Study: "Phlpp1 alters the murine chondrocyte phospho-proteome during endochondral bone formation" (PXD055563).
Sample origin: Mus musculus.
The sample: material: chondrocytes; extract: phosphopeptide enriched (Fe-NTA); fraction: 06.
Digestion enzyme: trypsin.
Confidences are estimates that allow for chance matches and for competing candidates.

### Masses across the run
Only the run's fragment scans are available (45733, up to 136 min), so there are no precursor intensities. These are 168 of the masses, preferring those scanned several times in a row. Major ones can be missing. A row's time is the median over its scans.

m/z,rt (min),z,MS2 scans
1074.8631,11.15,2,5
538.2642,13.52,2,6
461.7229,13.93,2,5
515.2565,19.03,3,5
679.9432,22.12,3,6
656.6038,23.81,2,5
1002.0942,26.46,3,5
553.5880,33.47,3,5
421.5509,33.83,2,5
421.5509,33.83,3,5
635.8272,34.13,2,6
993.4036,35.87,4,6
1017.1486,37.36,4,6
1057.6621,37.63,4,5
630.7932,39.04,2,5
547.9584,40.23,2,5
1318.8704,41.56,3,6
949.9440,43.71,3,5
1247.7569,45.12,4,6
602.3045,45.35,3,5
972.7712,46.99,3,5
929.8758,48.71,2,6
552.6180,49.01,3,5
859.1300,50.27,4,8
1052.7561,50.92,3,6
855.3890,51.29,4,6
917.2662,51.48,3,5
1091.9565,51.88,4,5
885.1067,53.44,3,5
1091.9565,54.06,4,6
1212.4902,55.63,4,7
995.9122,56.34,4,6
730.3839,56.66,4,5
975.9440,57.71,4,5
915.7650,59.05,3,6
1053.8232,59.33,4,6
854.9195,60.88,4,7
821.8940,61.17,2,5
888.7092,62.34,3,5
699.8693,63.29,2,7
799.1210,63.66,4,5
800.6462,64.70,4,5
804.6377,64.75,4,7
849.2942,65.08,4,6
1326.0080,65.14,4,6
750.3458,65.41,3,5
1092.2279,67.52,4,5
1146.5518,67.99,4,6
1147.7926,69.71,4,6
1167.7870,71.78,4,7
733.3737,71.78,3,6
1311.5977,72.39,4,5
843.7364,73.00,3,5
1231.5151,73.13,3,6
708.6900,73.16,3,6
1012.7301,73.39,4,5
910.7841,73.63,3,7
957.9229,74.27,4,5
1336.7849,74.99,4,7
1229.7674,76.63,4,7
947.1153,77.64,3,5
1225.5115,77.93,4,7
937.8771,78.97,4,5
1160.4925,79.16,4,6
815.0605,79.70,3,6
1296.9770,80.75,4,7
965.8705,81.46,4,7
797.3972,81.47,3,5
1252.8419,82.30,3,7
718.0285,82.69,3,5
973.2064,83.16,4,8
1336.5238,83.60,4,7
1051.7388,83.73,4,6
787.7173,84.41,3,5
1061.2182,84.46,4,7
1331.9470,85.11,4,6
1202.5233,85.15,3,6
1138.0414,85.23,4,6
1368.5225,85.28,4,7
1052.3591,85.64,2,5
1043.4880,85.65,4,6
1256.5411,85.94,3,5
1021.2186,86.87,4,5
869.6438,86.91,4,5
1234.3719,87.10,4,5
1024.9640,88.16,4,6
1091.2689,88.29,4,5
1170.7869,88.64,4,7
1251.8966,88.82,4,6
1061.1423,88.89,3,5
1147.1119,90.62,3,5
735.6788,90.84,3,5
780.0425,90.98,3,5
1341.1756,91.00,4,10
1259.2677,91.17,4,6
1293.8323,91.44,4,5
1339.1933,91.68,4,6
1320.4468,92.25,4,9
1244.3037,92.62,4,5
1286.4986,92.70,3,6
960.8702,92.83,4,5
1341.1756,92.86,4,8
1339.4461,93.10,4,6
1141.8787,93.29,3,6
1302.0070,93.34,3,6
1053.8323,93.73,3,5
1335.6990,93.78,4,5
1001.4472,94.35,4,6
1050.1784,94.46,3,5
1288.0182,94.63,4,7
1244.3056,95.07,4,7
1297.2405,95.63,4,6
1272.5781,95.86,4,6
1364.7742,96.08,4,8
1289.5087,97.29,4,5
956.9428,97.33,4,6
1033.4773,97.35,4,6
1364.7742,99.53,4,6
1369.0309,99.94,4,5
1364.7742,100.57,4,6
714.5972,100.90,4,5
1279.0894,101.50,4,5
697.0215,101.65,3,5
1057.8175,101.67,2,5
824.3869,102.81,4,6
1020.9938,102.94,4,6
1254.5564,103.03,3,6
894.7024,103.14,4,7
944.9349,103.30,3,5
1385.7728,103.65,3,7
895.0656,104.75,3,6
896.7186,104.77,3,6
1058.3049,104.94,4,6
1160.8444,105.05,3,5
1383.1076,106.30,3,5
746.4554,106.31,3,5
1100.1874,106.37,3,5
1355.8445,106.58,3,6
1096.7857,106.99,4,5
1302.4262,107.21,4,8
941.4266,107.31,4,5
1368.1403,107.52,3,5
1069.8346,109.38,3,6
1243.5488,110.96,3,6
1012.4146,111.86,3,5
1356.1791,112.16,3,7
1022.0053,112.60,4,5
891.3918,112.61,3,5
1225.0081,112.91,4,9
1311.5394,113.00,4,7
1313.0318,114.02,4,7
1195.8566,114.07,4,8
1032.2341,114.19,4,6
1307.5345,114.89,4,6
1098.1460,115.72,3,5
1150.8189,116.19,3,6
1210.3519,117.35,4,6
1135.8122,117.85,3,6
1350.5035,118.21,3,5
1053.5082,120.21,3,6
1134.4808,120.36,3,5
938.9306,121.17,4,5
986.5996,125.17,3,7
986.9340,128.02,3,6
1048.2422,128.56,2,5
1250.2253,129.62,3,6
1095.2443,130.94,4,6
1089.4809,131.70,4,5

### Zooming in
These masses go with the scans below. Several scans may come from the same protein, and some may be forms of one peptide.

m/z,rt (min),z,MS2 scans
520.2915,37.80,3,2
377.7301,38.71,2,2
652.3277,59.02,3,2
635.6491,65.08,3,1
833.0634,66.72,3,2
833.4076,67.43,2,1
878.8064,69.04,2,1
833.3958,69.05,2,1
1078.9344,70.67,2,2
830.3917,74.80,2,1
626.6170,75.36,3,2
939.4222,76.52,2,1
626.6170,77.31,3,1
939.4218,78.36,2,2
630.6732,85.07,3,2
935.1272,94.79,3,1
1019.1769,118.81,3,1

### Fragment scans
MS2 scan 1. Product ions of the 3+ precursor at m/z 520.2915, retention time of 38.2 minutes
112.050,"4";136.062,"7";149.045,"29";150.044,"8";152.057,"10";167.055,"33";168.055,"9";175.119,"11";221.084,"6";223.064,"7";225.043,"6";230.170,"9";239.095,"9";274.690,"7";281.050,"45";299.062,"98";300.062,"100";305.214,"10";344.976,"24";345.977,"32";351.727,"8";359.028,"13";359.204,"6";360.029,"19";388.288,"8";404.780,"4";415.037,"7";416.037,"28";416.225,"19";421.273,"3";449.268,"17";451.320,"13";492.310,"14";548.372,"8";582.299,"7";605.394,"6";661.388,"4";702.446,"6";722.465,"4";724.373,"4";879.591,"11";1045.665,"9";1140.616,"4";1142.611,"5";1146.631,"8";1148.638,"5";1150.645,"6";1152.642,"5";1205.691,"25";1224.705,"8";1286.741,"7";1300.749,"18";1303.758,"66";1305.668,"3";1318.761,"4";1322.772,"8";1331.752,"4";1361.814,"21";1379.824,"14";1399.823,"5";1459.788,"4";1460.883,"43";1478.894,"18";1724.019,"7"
Proposed peptide: (tmtpro)-K(tmtpro)AAPS(ph)PSGR (prob. 90%)
Annotated peaks:
175.119 y1
305.214 intact tag
404.780 b2^2
416.225 y4
582.299 y6-H3PO4
724.373 y8-H3PO4
879.591 b3
1045.665 b5-H3PO4

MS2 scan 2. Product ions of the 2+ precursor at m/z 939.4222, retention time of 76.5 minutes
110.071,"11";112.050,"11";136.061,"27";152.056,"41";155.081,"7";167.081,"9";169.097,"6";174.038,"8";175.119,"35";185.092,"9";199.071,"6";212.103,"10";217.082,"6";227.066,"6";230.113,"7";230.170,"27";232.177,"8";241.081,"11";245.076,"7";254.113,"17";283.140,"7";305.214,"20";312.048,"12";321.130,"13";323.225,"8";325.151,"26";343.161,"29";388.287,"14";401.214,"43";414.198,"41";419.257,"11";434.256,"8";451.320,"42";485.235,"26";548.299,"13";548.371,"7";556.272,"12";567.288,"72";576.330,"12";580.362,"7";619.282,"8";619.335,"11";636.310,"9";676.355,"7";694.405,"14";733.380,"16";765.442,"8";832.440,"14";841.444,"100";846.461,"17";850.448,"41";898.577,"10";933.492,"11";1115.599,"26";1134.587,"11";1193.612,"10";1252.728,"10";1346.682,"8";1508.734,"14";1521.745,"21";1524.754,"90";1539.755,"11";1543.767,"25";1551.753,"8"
Proposed peptide: (tmtpro)-NEAGGLSLS(ph)PS(ph)PER (prob. 99%)
Annotated peaks:
175.119 y1
305.214 intact tag
401.214 y3
419.257 b1
548.299 b2
567.288 y5-H3PO4
619.335 b3
676.355 b4
733.380 b5
846.461 b6
933.492 b7
1115.599 b9-H3PO4

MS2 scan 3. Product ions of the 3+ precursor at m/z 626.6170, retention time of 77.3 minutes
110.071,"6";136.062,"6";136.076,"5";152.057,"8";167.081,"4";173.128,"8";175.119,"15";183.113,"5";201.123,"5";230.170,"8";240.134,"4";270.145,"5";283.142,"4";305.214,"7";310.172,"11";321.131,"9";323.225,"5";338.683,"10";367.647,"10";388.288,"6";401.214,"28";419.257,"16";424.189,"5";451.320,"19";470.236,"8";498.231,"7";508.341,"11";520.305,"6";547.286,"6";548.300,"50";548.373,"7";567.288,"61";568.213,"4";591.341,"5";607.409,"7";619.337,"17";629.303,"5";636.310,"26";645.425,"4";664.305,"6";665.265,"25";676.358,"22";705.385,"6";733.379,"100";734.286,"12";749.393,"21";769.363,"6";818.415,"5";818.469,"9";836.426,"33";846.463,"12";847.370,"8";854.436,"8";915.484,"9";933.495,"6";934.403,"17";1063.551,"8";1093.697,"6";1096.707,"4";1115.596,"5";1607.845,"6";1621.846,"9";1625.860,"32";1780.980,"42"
The same neutral mass as scan 2, in a different charge state. The peaks in common include that scan's b2, b3, b4, b5, b6, b7, y1 and y3.
Proposed peptide: (tmtpro)-NEAGGLSLS(ph)PS(ph)PER (prob. 99%)
Annotated peaks:
173.128 internal LS-CO
175.119 y1
183.113 internal LS-H2O
201.123 internal LS
305.214 intact tag
367.647 y6-H3PO4^2
401.214 y3
419.257 b1
424.189 y7-H3PO4^2
470.236 y4-H3PO4
520.305 a2
548.300 b2
567.288 y5-H3PO4
568.213 y4
591.341 a3
619.337 b3
665.265 y5
676.358 b4
705.385 a5
733.379 b5
734.286 y6-H3PO4
818.469 a6
846.463 b6
847.370 y7-H3PO4
915.484 b7-H2O
933.495 b7
934.403 y8-H3PO4
1115.596 b9-H3PO4

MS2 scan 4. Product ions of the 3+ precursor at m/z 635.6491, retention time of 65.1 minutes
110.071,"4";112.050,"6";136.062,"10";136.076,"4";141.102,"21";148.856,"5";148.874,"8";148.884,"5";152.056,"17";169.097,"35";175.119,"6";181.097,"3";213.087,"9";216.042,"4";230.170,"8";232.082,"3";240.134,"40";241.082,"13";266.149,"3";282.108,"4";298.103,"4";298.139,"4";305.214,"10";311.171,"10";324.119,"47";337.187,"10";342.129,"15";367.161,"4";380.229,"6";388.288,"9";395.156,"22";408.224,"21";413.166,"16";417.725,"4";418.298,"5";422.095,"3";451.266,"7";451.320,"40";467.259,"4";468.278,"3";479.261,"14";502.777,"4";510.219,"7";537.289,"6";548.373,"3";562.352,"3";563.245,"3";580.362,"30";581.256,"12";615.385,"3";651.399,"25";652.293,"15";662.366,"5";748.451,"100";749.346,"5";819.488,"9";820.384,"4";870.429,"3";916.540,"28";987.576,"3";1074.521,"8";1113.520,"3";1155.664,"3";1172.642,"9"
Proposed peptide: (ac)-S(ph)ETAPAAPAAPAPAEK(tmtpro) (prob. 90%); or (ac)-SET(ph)APAAPAAPAPAEK(tmtpro) (prob. 10%)
Annotated peaks (top candidate):
141.102 internal AP-CO
169.097 internal AP
240.134 internal APA
241.082 b2-H3PO4
266.149 internal PAP
298.139 internal PAE
305.214 intact tag
311.171 internal APAA
337.187 internal PAAP
342.129 b3-H3PO4
408.224 internal PAAPA
413.166 b4-H3PO4
422.095 b3-H2O
451.320 y1
479.261 internal PAAPAA
510.219 b5-H3PO4
562.352 y2-H2O
580.362 y2
581.256 b6-H3PO4
651.399 y3
652.293 b7-H3PO4
748.451 y4
749.346 b8-H3PO4
819.488 y5
820.384 b9-H3PO4
916.540 y6
987.576 y7
1155.664 y9

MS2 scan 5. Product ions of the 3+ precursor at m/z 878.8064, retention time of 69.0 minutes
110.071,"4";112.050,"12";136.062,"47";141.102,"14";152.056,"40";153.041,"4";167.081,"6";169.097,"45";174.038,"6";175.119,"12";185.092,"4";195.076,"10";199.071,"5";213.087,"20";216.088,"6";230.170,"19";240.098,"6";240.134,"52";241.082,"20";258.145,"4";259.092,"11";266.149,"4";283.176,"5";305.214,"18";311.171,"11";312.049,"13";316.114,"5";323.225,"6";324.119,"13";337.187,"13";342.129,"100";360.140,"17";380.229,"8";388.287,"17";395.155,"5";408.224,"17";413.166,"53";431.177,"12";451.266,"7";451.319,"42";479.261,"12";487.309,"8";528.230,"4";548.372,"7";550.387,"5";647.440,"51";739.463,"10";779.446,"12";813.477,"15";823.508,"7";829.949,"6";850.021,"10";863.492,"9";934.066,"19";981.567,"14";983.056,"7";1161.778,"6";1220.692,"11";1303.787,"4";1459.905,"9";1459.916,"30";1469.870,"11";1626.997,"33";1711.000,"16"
Proposed peptide: (ac)-SETAPAAPAAPAPAEK(tmtpro)T(ph)PVK(tmtpro) (prob. 99%)
Annotated peaks:
240.134 internal APA
241.082 b2-H2O
259.092 b2
266.149 internal PAP
305.214 intact tag
311.171 internal APAA
337.187 internal PAAP
342.129 b3-H2O
360.140 b3
408.224 internal PAAPA
413.166 b4-H2O
431.177 b4
451.319 y1
479.261 internal PAAPAA
528.230 b5
550.387 y2
647.440 y3
779.446 y8^2
850.021 y11-H3PO4^2
863.492 y10^2
934.066 y13-H3PO4^2
983.056 y13^2
1459.916 y8-H3PO4

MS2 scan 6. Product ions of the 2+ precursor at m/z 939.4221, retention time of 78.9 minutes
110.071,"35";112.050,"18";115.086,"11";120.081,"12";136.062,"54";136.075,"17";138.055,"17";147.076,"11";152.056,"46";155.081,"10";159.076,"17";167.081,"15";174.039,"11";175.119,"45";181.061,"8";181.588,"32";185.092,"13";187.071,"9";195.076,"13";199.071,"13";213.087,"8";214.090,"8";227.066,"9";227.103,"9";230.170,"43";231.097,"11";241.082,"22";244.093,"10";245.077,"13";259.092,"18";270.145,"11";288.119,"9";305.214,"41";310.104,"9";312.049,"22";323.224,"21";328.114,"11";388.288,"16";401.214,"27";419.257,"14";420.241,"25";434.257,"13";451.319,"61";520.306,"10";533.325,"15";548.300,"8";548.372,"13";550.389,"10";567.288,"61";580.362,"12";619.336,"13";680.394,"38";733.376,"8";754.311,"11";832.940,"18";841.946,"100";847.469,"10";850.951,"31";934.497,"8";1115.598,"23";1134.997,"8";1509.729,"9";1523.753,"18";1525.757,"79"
The same precursor as scan 2, but 2 min later. The peaks in common include that scan's b1, b2, b3, b5, y1 and y3.
Proposed peptide: (tmtpro)-NEAGGLSLS(ph)PS(ph)PER (prob. 80%); or (tmtpro)-NEAGGLS(ph)LSPS(ph)PER (prob. 20%)
Annotated peaks (top candidate):
175.119 y1
305.214 intact tag
401.214 y3
419.257 b1
520.306 a2
548.300 b2
567.288 y5-H3PO4
619.336 b3
733.376 b5
1115.598 b9-H3PO4

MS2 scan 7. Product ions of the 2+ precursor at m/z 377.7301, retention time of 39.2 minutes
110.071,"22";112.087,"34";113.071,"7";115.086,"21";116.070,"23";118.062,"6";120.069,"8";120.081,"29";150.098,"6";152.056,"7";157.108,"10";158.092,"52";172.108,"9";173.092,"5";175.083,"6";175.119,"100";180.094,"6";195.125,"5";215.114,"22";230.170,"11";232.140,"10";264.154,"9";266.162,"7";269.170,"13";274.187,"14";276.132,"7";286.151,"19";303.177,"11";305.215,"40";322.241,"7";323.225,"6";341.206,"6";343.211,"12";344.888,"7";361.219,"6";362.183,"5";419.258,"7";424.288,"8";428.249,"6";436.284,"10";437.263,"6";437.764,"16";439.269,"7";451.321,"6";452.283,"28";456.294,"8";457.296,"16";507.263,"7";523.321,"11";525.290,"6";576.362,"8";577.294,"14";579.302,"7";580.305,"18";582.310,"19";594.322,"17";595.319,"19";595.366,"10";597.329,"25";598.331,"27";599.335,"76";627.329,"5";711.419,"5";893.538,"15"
Proposed peptide: unidentified

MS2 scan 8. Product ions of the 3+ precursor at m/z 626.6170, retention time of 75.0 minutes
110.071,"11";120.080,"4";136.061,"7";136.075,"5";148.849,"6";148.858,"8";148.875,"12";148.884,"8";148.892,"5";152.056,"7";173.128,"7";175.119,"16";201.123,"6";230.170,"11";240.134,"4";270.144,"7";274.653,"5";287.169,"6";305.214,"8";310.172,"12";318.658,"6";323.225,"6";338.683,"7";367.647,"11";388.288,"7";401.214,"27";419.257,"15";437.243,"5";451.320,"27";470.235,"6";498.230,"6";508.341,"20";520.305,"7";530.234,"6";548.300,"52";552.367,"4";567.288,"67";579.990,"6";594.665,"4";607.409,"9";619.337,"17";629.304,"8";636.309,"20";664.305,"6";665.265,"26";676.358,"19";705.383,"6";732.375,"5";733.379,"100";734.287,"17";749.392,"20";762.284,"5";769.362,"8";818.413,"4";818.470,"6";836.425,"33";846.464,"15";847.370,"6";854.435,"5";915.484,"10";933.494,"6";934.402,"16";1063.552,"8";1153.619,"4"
Same precursor as scan 3, but 2 min earlier. Shared peaks include that scan's b3, b4, b5, b6, b7, y1, y3 and y5.
Proposed peptide: (tmtpro)-NEAGGLSLS(ph)PS(ph)PER (prob. 99%)
Annotated peaks:
173.128 internal LS-CO
175.119 y1
201.123 internal LS
305.214 intact tag
367.647 y6-H3PO4^2
401.214 y3
419.257 b1
470.235 y4-H3PO4
520.305 a2
548.300 b2
567.288 y5-H3PO4
619.337 b3
665.265 y5
676.358 b4
705.383 a5
733.379 b5
734.287 y6-H3PO4
818.470 a6
846.464 b6
847.370 y7-H3PO4
915.484 b7-H2O
933.494 b7
934.402 y8-H3PO4

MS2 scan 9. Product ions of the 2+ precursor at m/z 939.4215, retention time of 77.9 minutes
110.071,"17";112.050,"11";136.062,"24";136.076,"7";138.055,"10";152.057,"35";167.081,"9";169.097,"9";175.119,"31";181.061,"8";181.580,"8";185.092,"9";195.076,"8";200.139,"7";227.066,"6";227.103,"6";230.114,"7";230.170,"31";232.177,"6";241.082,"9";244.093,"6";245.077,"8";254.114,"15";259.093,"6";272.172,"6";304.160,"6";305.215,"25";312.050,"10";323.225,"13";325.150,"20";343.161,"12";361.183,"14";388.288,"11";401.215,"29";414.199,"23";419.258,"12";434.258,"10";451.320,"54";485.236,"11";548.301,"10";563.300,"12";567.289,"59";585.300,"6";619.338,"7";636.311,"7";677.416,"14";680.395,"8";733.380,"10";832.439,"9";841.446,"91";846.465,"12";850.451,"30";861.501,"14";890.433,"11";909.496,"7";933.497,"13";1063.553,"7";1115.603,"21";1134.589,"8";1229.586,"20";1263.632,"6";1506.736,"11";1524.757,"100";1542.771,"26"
The same neutral mass as scan 3, at another charge. Shared peaks include scan 3's b1, b2, b3, b5, b6, b7, y1 and y3.
Proposed peptide: (tmtpro)-NEAGGLSLS(ph)PS(ph)PER (prob. 99%)
Annotated peaks:
175.119 y1
304.160 y2
305.215 intact tag
401.215 y3
419.258 b1
548.301 b2
567.289 y5-H3PO4
619.338 b3
733.380 b5
846.465 b6
890.433 precursor-H3PO4^2
933.497 b7
1115.603 b9-H3PO4

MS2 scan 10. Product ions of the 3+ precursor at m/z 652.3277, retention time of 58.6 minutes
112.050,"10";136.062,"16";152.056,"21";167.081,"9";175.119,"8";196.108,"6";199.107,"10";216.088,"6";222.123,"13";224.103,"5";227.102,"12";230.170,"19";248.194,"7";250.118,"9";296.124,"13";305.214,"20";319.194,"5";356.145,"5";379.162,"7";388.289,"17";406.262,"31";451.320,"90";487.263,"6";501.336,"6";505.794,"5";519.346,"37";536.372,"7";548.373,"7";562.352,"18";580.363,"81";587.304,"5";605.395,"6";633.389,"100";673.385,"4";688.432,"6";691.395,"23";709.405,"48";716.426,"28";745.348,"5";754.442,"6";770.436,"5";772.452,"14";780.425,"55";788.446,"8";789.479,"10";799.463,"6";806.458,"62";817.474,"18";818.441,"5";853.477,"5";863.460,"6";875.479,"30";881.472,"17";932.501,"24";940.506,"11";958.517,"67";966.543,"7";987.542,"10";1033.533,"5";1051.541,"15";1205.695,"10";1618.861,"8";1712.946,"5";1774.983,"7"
Proposed peptide: (tmtpro)-TLNM(ox)TTS(ph)PEEK(tmtpro) (prob. 95%)
Annotated peaks:
199.107 internal PE-CO
227.102 internal PE
305.214 intact tag
356.145 internal PEE
406.262 b1
451.320 y1
501.336 b2-H2O
519.346 b2
562.352 y2-H2O
580.363 y2
605.395 a3
633.389 b3
691.395 y3-H2O
709.405 y3
716.426 b4-CH4SO
780.425 b4
788.446 y4-H2O
806.458 y4
817.474 b5-CH4SO
853.477 a5
863.460 b5-H2O
875.479 y5-H3PO4
881.472 b5
1051.541 b7-H3PO4

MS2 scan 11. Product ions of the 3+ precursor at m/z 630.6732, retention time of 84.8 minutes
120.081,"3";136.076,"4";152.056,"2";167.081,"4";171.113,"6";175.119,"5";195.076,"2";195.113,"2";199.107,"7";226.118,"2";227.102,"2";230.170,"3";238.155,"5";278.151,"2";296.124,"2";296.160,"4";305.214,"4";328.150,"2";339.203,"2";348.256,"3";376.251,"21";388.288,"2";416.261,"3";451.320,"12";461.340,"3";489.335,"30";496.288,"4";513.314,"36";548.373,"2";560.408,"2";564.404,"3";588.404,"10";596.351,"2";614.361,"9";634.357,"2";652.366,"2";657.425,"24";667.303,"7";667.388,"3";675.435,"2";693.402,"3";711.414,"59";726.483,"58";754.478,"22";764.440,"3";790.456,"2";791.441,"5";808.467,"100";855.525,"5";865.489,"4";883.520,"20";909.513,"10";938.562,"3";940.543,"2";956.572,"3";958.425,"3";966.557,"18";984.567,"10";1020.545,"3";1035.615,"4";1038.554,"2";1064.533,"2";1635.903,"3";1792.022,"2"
Proposed peptide: (tmtpro)-ALVS(ph)PETPPTPGALR (prob. 99%)
Annotated peaks:
171.113 internal TP-CO
175.119 y1
195.113 internal PP
199.107 internal TP
226.118 internal PGA
227.102 internal PE
278.151 internal TPP-H2O
296.160 internal TPP
305.214 intact tag
328.150 internal PET
339.203 internal PGAL
348.256 a1
376.251 b1
416.261 y4
461.340 a2
489.335 b2
496.288 y5-NH3
513.314 y5
560.408 a3
588.404 b3
596.351 y6-H2O
614.361 y6
657.425 b4-H3PO4
693.402 y7-H2O
711.414 y7
754.478 b5-H3PO4
790.456 y8-H2O
791.441 y8-NH3
808.467 y8
883.520 b6-H3PO4
909.513 y9
984.567 b7-H3PO4
1020.545 y10-H2O
1038.554 y10
1064.533 b7-H2O

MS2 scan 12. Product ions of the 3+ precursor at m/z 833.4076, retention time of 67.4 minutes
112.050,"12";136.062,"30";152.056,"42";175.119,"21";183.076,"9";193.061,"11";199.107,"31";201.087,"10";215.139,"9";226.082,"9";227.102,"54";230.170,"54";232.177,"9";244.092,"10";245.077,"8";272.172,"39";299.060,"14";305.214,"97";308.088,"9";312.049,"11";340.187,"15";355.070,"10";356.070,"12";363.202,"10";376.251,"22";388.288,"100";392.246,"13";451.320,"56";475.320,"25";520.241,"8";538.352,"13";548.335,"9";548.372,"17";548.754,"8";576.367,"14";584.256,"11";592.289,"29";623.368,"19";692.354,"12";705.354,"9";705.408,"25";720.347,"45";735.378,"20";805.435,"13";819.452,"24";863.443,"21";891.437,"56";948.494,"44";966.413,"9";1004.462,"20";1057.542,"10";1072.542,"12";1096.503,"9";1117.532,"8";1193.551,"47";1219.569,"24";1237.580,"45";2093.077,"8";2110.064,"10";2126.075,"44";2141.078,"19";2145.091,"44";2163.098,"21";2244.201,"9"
Proposed peptide: (tmtpro)-AVTENELTPPQDETQTS(ph)PR picked at isotope +1 (prob. 60%); or (tmtpro)-AVTENELTPPQDET(ph)QTSPR picked at isotope +1 (prob. 15%); or (tmtpro)-AVTENELTPPQDETQT(ph)SPR picked at isotope +1 (prob. 5%)
Annotated peaks (top candidate):
175.119 y1
272.172 y2
305.214 intact tag
376.251 b1
475.320 b2
548.372 a3
576.367 b3
705.408 b4
819.452 b5
948.494 b6
1237.580 y11-H3PO4

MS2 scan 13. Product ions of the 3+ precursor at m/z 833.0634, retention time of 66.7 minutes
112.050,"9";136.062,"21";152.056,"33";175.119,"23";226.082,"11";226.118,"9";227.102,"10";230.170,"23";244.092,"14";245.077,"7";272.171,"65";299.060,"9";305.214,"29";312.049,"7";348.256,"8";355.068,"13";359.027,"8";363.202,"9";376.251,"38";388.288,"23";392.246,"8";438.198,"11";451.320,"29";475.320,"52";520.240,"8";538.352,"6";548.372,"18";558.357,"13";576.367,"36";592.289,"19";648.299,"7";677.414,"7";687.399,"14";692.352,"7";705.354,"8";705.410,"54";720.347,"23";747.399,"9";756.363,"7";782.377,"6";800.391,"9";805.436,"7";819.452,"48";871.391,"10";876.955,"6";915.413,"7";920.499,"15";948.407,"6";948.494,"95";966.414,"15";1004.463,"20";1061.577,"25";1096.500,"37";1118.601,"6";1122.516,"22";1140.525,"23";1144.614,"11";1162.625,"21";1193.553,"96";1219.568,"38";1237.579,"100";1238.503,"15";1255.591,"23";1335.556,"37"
Proposed peptide: (tmtpro)-AVTENELTPPQDETQTS(ph)PR (prob. 80%); or (tmtpro)-AVTENELTPPQDET(ph)QTSPR (prob. 10%); or (tmtpro)-AVTENELTPPQDETQT(ph)SPR (prob. 5%)
Annotated peaks (top candidate):
175.119 y1
226.082 internal EN-H2O
226.118 internal PQ
244.092 internal EN
245.077 internal DE
272.171 y2
305.214 intact tag
348.256 a1
376.251 b1
438.198 internal PPQD
475.320 b2
548.372 a3
558.357 b3-H2O
576.367 b3
677.414 a4
687.399 b4-H2O
705.410 b4
819.452 b5
915.413 y8-H3PO4
920.499 a6
948.494 b6
1061.577 b7
1140.525 y10-H3PO4
1144.614 b8-H2O
1162.625 b8
1237.579 y11-H3PO4
1238.503 y10
1335.556 y11

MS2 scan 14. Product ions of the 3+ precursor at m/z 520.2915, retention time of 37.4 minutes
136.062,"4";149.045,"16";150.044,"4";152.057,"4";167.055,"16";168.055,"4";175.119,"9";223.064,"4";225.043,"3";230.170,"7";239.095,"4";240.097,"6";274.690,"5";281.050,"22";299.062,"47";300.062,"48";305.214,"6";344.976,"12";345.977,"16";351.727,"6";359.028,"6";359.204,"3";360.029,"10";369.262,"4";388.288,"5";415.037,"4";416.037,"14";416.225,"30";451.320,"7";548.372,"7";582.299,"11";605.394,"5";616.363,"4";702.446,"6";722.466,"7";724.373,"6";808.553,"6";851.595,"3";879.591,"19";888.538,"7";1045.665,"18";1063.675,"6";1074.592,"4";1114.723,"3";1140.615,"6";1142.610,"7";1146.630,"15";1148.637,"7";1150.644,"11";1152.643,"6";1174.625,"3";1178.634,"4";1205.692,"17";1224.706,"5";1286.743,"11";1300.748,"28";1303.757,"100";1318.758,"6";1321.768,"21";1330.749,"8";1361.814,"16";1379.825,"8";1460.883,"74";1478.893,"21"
Same precursor as scan 1. The peaks in common include scan 1's b3, y1 and y4.
Proposed peptide: (tmtpro)-K(tmtpro)AAPS(ph)PSGR (prob. 90%)
Annotated peaks:
175.119 y1
305.214 intact tag
369.262 b1^2
416.225 y4
582.299 y6-H3PO4
724.373 y8-H3PO4
808.553 b2
851.595 a3
879.591 b3
1045.665 b5-H3PO4

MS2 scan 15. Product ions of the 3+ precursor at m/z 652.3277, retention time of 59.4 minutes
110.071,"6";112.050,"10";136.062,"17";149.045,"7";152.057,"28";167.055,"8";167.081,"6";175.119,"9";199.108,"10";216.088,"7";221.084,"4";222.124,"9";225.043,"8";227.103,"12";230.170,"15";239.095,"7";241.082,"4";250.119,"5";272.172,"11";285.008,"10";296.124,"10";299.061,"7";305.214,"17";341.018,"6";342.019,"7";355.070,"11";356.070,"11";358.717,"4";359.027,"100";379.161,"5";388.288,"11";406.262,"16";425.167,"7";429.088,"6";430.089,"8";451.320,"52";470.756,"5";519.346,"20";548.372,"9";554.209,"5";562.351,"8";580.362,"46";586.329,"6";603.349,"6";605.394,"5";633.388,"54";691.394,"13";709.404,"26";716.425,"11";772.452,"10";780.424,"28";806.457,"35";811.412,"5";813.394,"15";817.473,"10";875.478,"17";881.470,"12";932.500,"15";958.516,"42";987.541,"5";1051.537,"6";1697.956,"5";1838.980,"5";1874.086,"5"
Same precursor as scan 10. Recurring here: scan 10's b2, b3, b4, b5, y1, y2, y3 and y4.
Proposed peptide: (tmtpro)-TLNM(ox)TTS(ph)PEEK(tmtpro) (prob. 90%); or (tmtpro)-TLNM(ox)TT(ph)SPEEK(tmtpro) (prob. 5%)
Annotated peaks (top candidate):
305.214 intact tag
406.262 b1
451.320 y1
519.346 b2
562.351 y2-H2O
580.362 y2
605.394 a3
633.388 b3
691.394 y3-H2O
709.404 y3
716.425 b4-CH4SO
780.424 b4
806.457 y4
817.473 b5-CH4SO
875.478 y5-H3PO4
881.470 b5
1051.537 b7-H3PO4

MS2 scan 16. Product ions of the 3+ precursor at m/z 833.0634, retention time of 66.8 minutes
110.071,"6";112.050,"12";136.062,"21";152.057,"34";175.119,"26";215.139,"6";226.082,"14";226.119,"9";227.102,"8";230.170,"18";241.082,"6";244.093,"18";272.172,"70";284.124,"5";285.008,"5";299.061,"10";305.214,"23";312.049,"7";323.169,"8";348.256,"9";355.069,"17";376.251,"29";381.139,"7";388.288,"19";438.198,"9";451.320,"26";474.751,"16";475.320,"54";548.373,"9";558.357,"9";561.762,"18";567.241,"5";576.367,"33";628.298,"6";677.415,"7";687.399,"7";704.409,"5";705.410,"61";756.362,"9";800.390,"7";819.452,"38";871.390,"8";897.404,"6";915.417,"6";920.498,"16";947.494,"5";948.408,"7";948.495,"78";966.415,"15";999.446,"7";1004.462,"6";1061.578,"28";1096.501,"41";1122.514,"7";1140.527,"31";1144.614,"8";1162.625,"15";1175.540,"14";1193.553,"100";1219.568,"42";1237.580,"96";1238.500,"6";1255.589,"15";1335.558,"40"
Proposed peptide: (tmtpro)-AVTENELTPPQDETQTS(ph)PR (prob. 80%); or (tmtpro)-AVTENELTPPQDET(ph)QTSPR (prob. 15%); or (tmtpro)-AVTENELTPPQDETQT(ph)SPR (prob. 5%)
Annotated peaks (top candidate):
175.119 y1
215.139 internal LT
226.082 internal EN-H2O
226.119 internal PQ
244.093 internal EN
272.172 y2
305.214 intact tag
323.169 internal PPQ
348.256 a1
376.251 b1
438.198 internal PPQD
475.320 b2
548.373 a3
558.357 b3-H2O
567.241 internal PPQDE
576.367 b3
677.415 a4
687.399 b4-H2O
705.410 b4
819.452 b5
915.417 y8-H3PO4
920.498 a6
948.495 b6
1061.578 b7
1140.527 y10-H3PO4
1144.614 b8-H2O
1162.625 b8
1237.580 y11-H3PO4
1238.500 y10
1335.558 y11

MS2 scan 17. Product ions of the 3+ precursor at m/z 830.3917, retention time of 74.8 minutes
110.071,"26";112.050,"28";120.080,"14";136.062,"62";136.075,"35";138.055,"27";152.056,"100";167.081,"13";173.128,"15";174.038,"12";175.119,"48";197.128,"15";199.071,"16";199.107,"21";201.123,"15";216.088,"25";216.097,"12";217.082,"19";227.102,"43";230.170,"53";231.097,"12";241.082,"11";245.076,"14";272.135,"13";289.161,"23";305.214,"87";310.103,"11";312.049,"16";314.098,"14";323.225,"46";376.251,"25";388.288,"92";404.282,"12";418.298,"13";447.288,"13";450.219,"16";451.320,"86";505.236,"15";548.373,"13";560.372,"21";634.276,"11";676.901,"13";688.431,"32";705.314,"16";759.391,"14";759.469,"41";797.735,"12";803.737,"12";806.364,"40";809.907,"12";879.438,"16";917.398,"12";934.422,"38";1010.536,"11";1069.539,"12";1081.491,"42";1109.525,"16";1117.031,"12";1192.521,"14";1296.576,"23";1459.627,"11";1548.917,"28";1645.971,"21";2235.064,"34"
Proposed peptide: (tmtpro)-RSTS(ph)TLYSQFQTAESENR (prob. 30%); or (tmtpro)-RSTST(ph)LYSQFQTAESENR (prob. 25%); or (tmtpro)-RSTSTLY(ph)SQFQTAESENR (prob. 25%); or (tmtpro)-RS(ph)TSTLYSQFQTAESENR (prob. 10%)
Annotated peaks (top candidate):
120.080 F immonium
136.075 Y immonium
175.119 y1
272.135 y2-NH3
289.161 y2
305.214 intact tag
450.219 b5-H2O^2
505.236 y4
634.276 y5
705.314 y6
797.735 precursor-H3PO4^3
806.364 y7
917.398 y8-NH3
934.422 y8
1081.491 y9
1192.521 y10-NH3
1296.576 y11

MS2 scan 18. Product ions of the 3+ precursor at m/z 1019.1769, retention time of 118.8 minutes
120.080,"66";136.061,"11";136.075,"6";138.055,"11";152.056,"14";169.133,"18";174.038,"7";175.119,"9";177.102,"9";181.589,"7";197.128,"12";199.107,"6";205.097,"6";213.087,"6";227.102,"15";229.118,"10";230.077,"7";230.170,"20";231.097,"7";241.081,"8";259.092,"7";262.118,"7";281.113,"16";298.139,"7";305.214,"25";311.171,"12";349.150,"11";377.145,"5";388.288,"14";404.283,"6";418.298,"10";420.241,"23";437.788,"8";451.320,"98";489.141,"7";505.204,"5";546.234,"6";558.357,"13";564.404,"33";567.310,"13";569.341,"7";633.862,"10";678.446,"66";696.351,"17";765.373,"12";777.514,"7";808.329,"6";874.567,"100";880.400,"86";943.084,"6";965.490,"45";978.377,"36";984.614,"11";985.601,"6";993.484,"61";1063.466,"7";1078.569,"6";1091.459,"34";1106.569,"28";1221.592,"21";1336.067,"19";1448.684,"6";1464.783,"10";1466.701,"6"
Proposed peptide: (tmtpro)-DFES(ph)DIIDSSALN(deam)GGFQPVNIK(tmtpro) (prob. 90%)
Annotated peaks:
120.080 F immonium
169.133 internal PV-CO
177.102 internal GF-CO
197.128 internal PV
205.097 internal GF
229.118 internal DI
230.077 internal N(deam)GG
262.118 internal GGF
305.214 intact tag
311.171 internal PVN
377.145 internal N(deam)GGF
420.241 b1
437.788 y5^2
451.320 y1
564.404 y2
567.310 b2
678.446 y3
696.351 b3
765.373 b4-H3PO4
777.514 y4
874.567 y5
880.400 b5-H3PO4
978.377 b5
985.601 y6-NH3
993.484 b6-H3PO4
1063.466 a6
1091.459 b6
1106.569 b7-H3PO4
1221.592 b8-H3PO4
1466.701 b11-H3PO4

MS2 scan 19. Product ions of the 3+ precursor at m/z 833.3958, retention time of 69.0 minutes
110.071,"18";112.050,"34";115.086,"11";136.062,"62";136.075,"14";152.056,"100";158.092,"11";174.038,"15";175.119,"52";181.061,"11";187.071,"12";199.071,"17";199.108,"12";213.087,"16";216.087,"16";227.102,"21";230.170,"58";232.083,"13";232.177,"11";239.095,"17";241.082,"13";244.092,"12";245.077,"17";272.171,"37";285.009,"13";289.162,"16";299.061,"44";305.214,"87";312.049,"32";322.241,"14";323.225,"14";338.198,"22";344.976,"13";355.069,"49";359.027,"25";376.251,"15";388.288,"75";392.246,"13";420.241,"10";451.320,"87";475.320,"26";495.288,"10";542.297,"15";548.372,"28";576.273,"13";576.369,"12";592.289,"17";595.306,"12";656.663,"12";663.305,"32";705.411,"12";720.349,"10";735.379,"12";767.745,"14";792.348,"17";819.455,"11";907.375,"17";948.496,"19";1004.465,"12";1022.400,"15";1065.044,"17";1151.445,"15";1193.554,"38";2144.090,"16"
Proposed peptide: (tmtpro)-AVTENELTPPQDETQTS(ph)PR picked at isotope +1 (prob. 35%); or (tmtpro)-AVTENELT(ph)PPQDETQTSPR picked at isotope +1 (prob. 20%); or (tmtpro)-AVTENELTPPQDET(ph)QTSPR picked at isotope +1 (prob. 10%)
Annotated peaks (top candidate):
158.092 y1-NH3
175.119 y1
272.171 y2
305.214 intact tag
376.251 b1
475.320 b2
548.372 a3
576.369 b3
705.411 b4
819.455 b5
948.496 b6

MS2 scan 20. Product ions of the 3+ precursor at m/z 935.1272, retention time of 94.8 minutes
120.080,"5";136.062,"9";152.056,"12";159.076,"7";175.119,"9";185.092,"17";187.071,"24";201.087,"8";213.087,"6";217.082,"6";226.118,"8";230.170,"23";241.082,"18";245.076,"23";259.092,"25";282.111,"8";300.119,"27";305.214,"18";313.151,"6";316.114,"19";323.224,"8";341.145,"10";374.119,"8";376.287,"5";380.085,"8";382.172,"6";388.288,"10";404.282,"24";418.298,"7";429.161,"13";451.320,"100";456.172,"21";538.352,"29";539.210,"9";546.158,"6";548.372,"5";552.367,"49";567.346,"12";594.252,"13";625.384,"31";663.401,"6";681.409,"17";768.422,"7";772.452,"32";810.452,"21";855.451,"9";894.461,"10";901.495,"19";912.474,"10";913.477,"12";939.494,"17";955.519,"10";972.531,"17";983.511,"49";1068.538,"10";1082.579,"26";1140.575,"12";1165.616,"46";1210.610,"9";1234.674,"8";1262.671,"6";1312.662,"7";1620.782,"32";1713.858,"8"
Proposed peptide: (tmtpro)-VYNSSGAVT(ph)PQDDLAEFSSK(tmtpro) (prob. 99%)
Annotated peaks:
120.080 F immonium
201.087 internal AE
226.118 internal PQ
305.214 intact tag
341.145 internal PQD
376.287 a1
404.282 b1
451.320 y1
456.172 internal PQDD
538.352 y2
567.346 b2
625.384 y3
768.422 b4
772.452 y4
855.451 b5
894.461 b6-H2O
901.495 y5
912.474 b6
913.477 b6 13C
955.519 a7
972.531 y6
983.511 b7
1082.579 b8
1165.616 b9-H3PO4
1262.671 b10-H3PO4
1620.782 b13-H3PO4

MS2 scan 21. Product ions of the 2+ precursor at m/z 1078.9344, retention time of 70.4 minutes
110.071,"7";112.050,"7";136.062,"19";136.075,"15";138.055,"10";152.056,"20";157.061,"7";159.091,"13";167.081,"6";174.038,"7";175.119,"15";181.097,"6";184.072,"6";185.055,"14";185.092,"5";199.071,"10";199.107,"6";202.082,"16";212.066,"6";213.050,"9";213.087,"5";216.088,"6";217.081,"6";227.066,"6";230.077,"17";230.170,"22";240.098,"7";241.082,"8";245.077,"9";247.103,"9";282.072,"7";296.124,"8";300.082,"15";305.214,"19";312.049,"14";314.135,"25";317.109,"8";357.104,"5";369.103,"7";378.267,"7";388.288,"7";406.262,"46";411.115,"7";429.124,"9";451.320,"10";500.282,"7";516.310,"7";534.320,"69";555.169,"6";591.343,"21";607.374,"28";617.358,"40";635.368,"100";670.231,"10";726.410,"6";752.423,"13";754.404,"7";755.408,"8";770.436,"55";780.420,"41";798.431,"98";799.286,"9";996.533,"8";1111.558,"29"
Proposed peptide: (tmtpro)-TQTYPTDWS(ph)DDESNN (prob. 90%); or (tmtpro)-TQTYPTDWSDDES(ph)NN (prob. 10%)
Annotated peaks (top candidate):
136.075 Y immonium
159.091 W immonium
181.097 internal PT-H2O
184.072 internal SN-H2O
199.071 internal TD-H2O
199.107 internal PT
202.082 internal SN
217.081 internal TD
227.066 internal DE-H2O
230.077 y2-NH3
245.077 internal DE
247.103 y2
296.124 internal PTD-H2O
305.214 intact tag
314.135 internal PTD
317.109 y3-NH3
378.267 a1
406.262 b1
516.310 b2-H2O
534.320 b2
607.374 a3
617.358 b3-H2O
635.368 b3
770.436 a4
780.420 b4-H2O
798.431 b4
996.533 b6
1111.558 b7

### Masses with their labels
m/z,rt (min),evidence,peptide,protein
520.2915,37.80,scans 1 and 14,(tmtpro)-K(tmtpro)AAPS(ph)PSGR,Scarf2
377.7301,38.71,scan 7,unassigned,-
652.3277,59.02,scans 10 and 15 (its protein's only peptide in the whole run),(tmtpro)-TLNM(ox)TTS(ph)PEEK(tmtpro),Gmps (rests on one peptide)
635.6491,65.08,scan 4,(ac)-S(ph)ETAPAAPAAPAPAEK(tmtpro) (site uncertain),H1-4
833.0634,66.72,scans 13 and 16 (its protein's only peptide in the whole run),(tmtpro)-AVTENELTPPQDETQTS(ph)PR (site uncertain),Simc1 (rests on one peptide)
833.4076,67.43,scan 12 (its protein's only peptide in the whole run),(tmtpro)-AVTENELTPPQDETQTS(ph)PR picked at isotope +1 (uncertain),"Simc1, if the peptide is right (rests on one peptide)"
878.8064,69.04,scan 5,(ac)-SETAPAAPAAPAPAEK(tmtpro)T(ph)PVK(tmtpro),H1-4
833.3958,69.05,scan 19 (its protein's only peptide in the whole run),(tmtpro)-AVTENELTPPQDETQTS(ph)PR picked at isotope +1 (only a guess),"Simc1, if the peptide is right (rests on one peptide)"
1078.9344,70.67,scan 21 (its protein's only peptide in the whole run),(tmtpro)-TQTYPTDWS(ph)DDESNN (site uncertain),Pacsin2 (rests on one peptide)
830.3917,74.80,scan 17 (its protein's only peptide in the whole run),(tmtpro)-RSTS(ph)TLYSQFQTAESENR (site uncertain),Sbf1 (rests on one peptide)
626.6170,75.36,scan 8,(tmtpro)-NEAGGLSLS(ph)PS(ph)PER,Scarf2
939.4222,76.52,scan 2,(tmtpro)-NEAGGLSLS(ph)PS(ph)PER,Scarf2
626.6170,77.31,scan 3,(tmtpro)-NEAGGLSLS(ph)PS(ph)PER,Scarf2
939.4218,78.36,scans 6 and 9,(tmtpro)-NEAGGLSLS(ph)PS(ph)PER,Scarf2
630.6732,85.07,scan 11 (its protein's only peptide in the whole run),(tmtpro)-ALVS(ph)PETPPTPGALR,Arhgef17 (rests on one peptide)
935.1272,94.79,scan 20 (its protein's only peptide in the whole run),(tmtpro)-VYNSSGAVT(ph)PQDDLAEFSSK(tmtpro),Unc5c (rests on one peptide)
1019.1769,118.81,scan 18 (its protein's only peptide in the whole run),(tmtpro)-DFES(ph)DIIDSSALN(deam)GGFQPVNIK(tmtpro),Unc5c (rests on one peptide)

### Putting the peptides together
- Scans 1, 2, 3, 6, 8, 9 and 14: 2 peptides of Scavenger receptor class F member 2 (Scarf2, P59222). These scans cover residues 630-643 and 679-687 of its 833 residues.
- Scans 4 and 5: 2 peptides of Histone H1.4 (H1-4, P43274). These scans cover residues 2-21 of its 219 residues.
- Scans 18 and 20: 2 peptides of Netrin receptor UNC5C (Unc5c, O08747). These scans cover residues 408-429 and 481-500 of its 931 residues.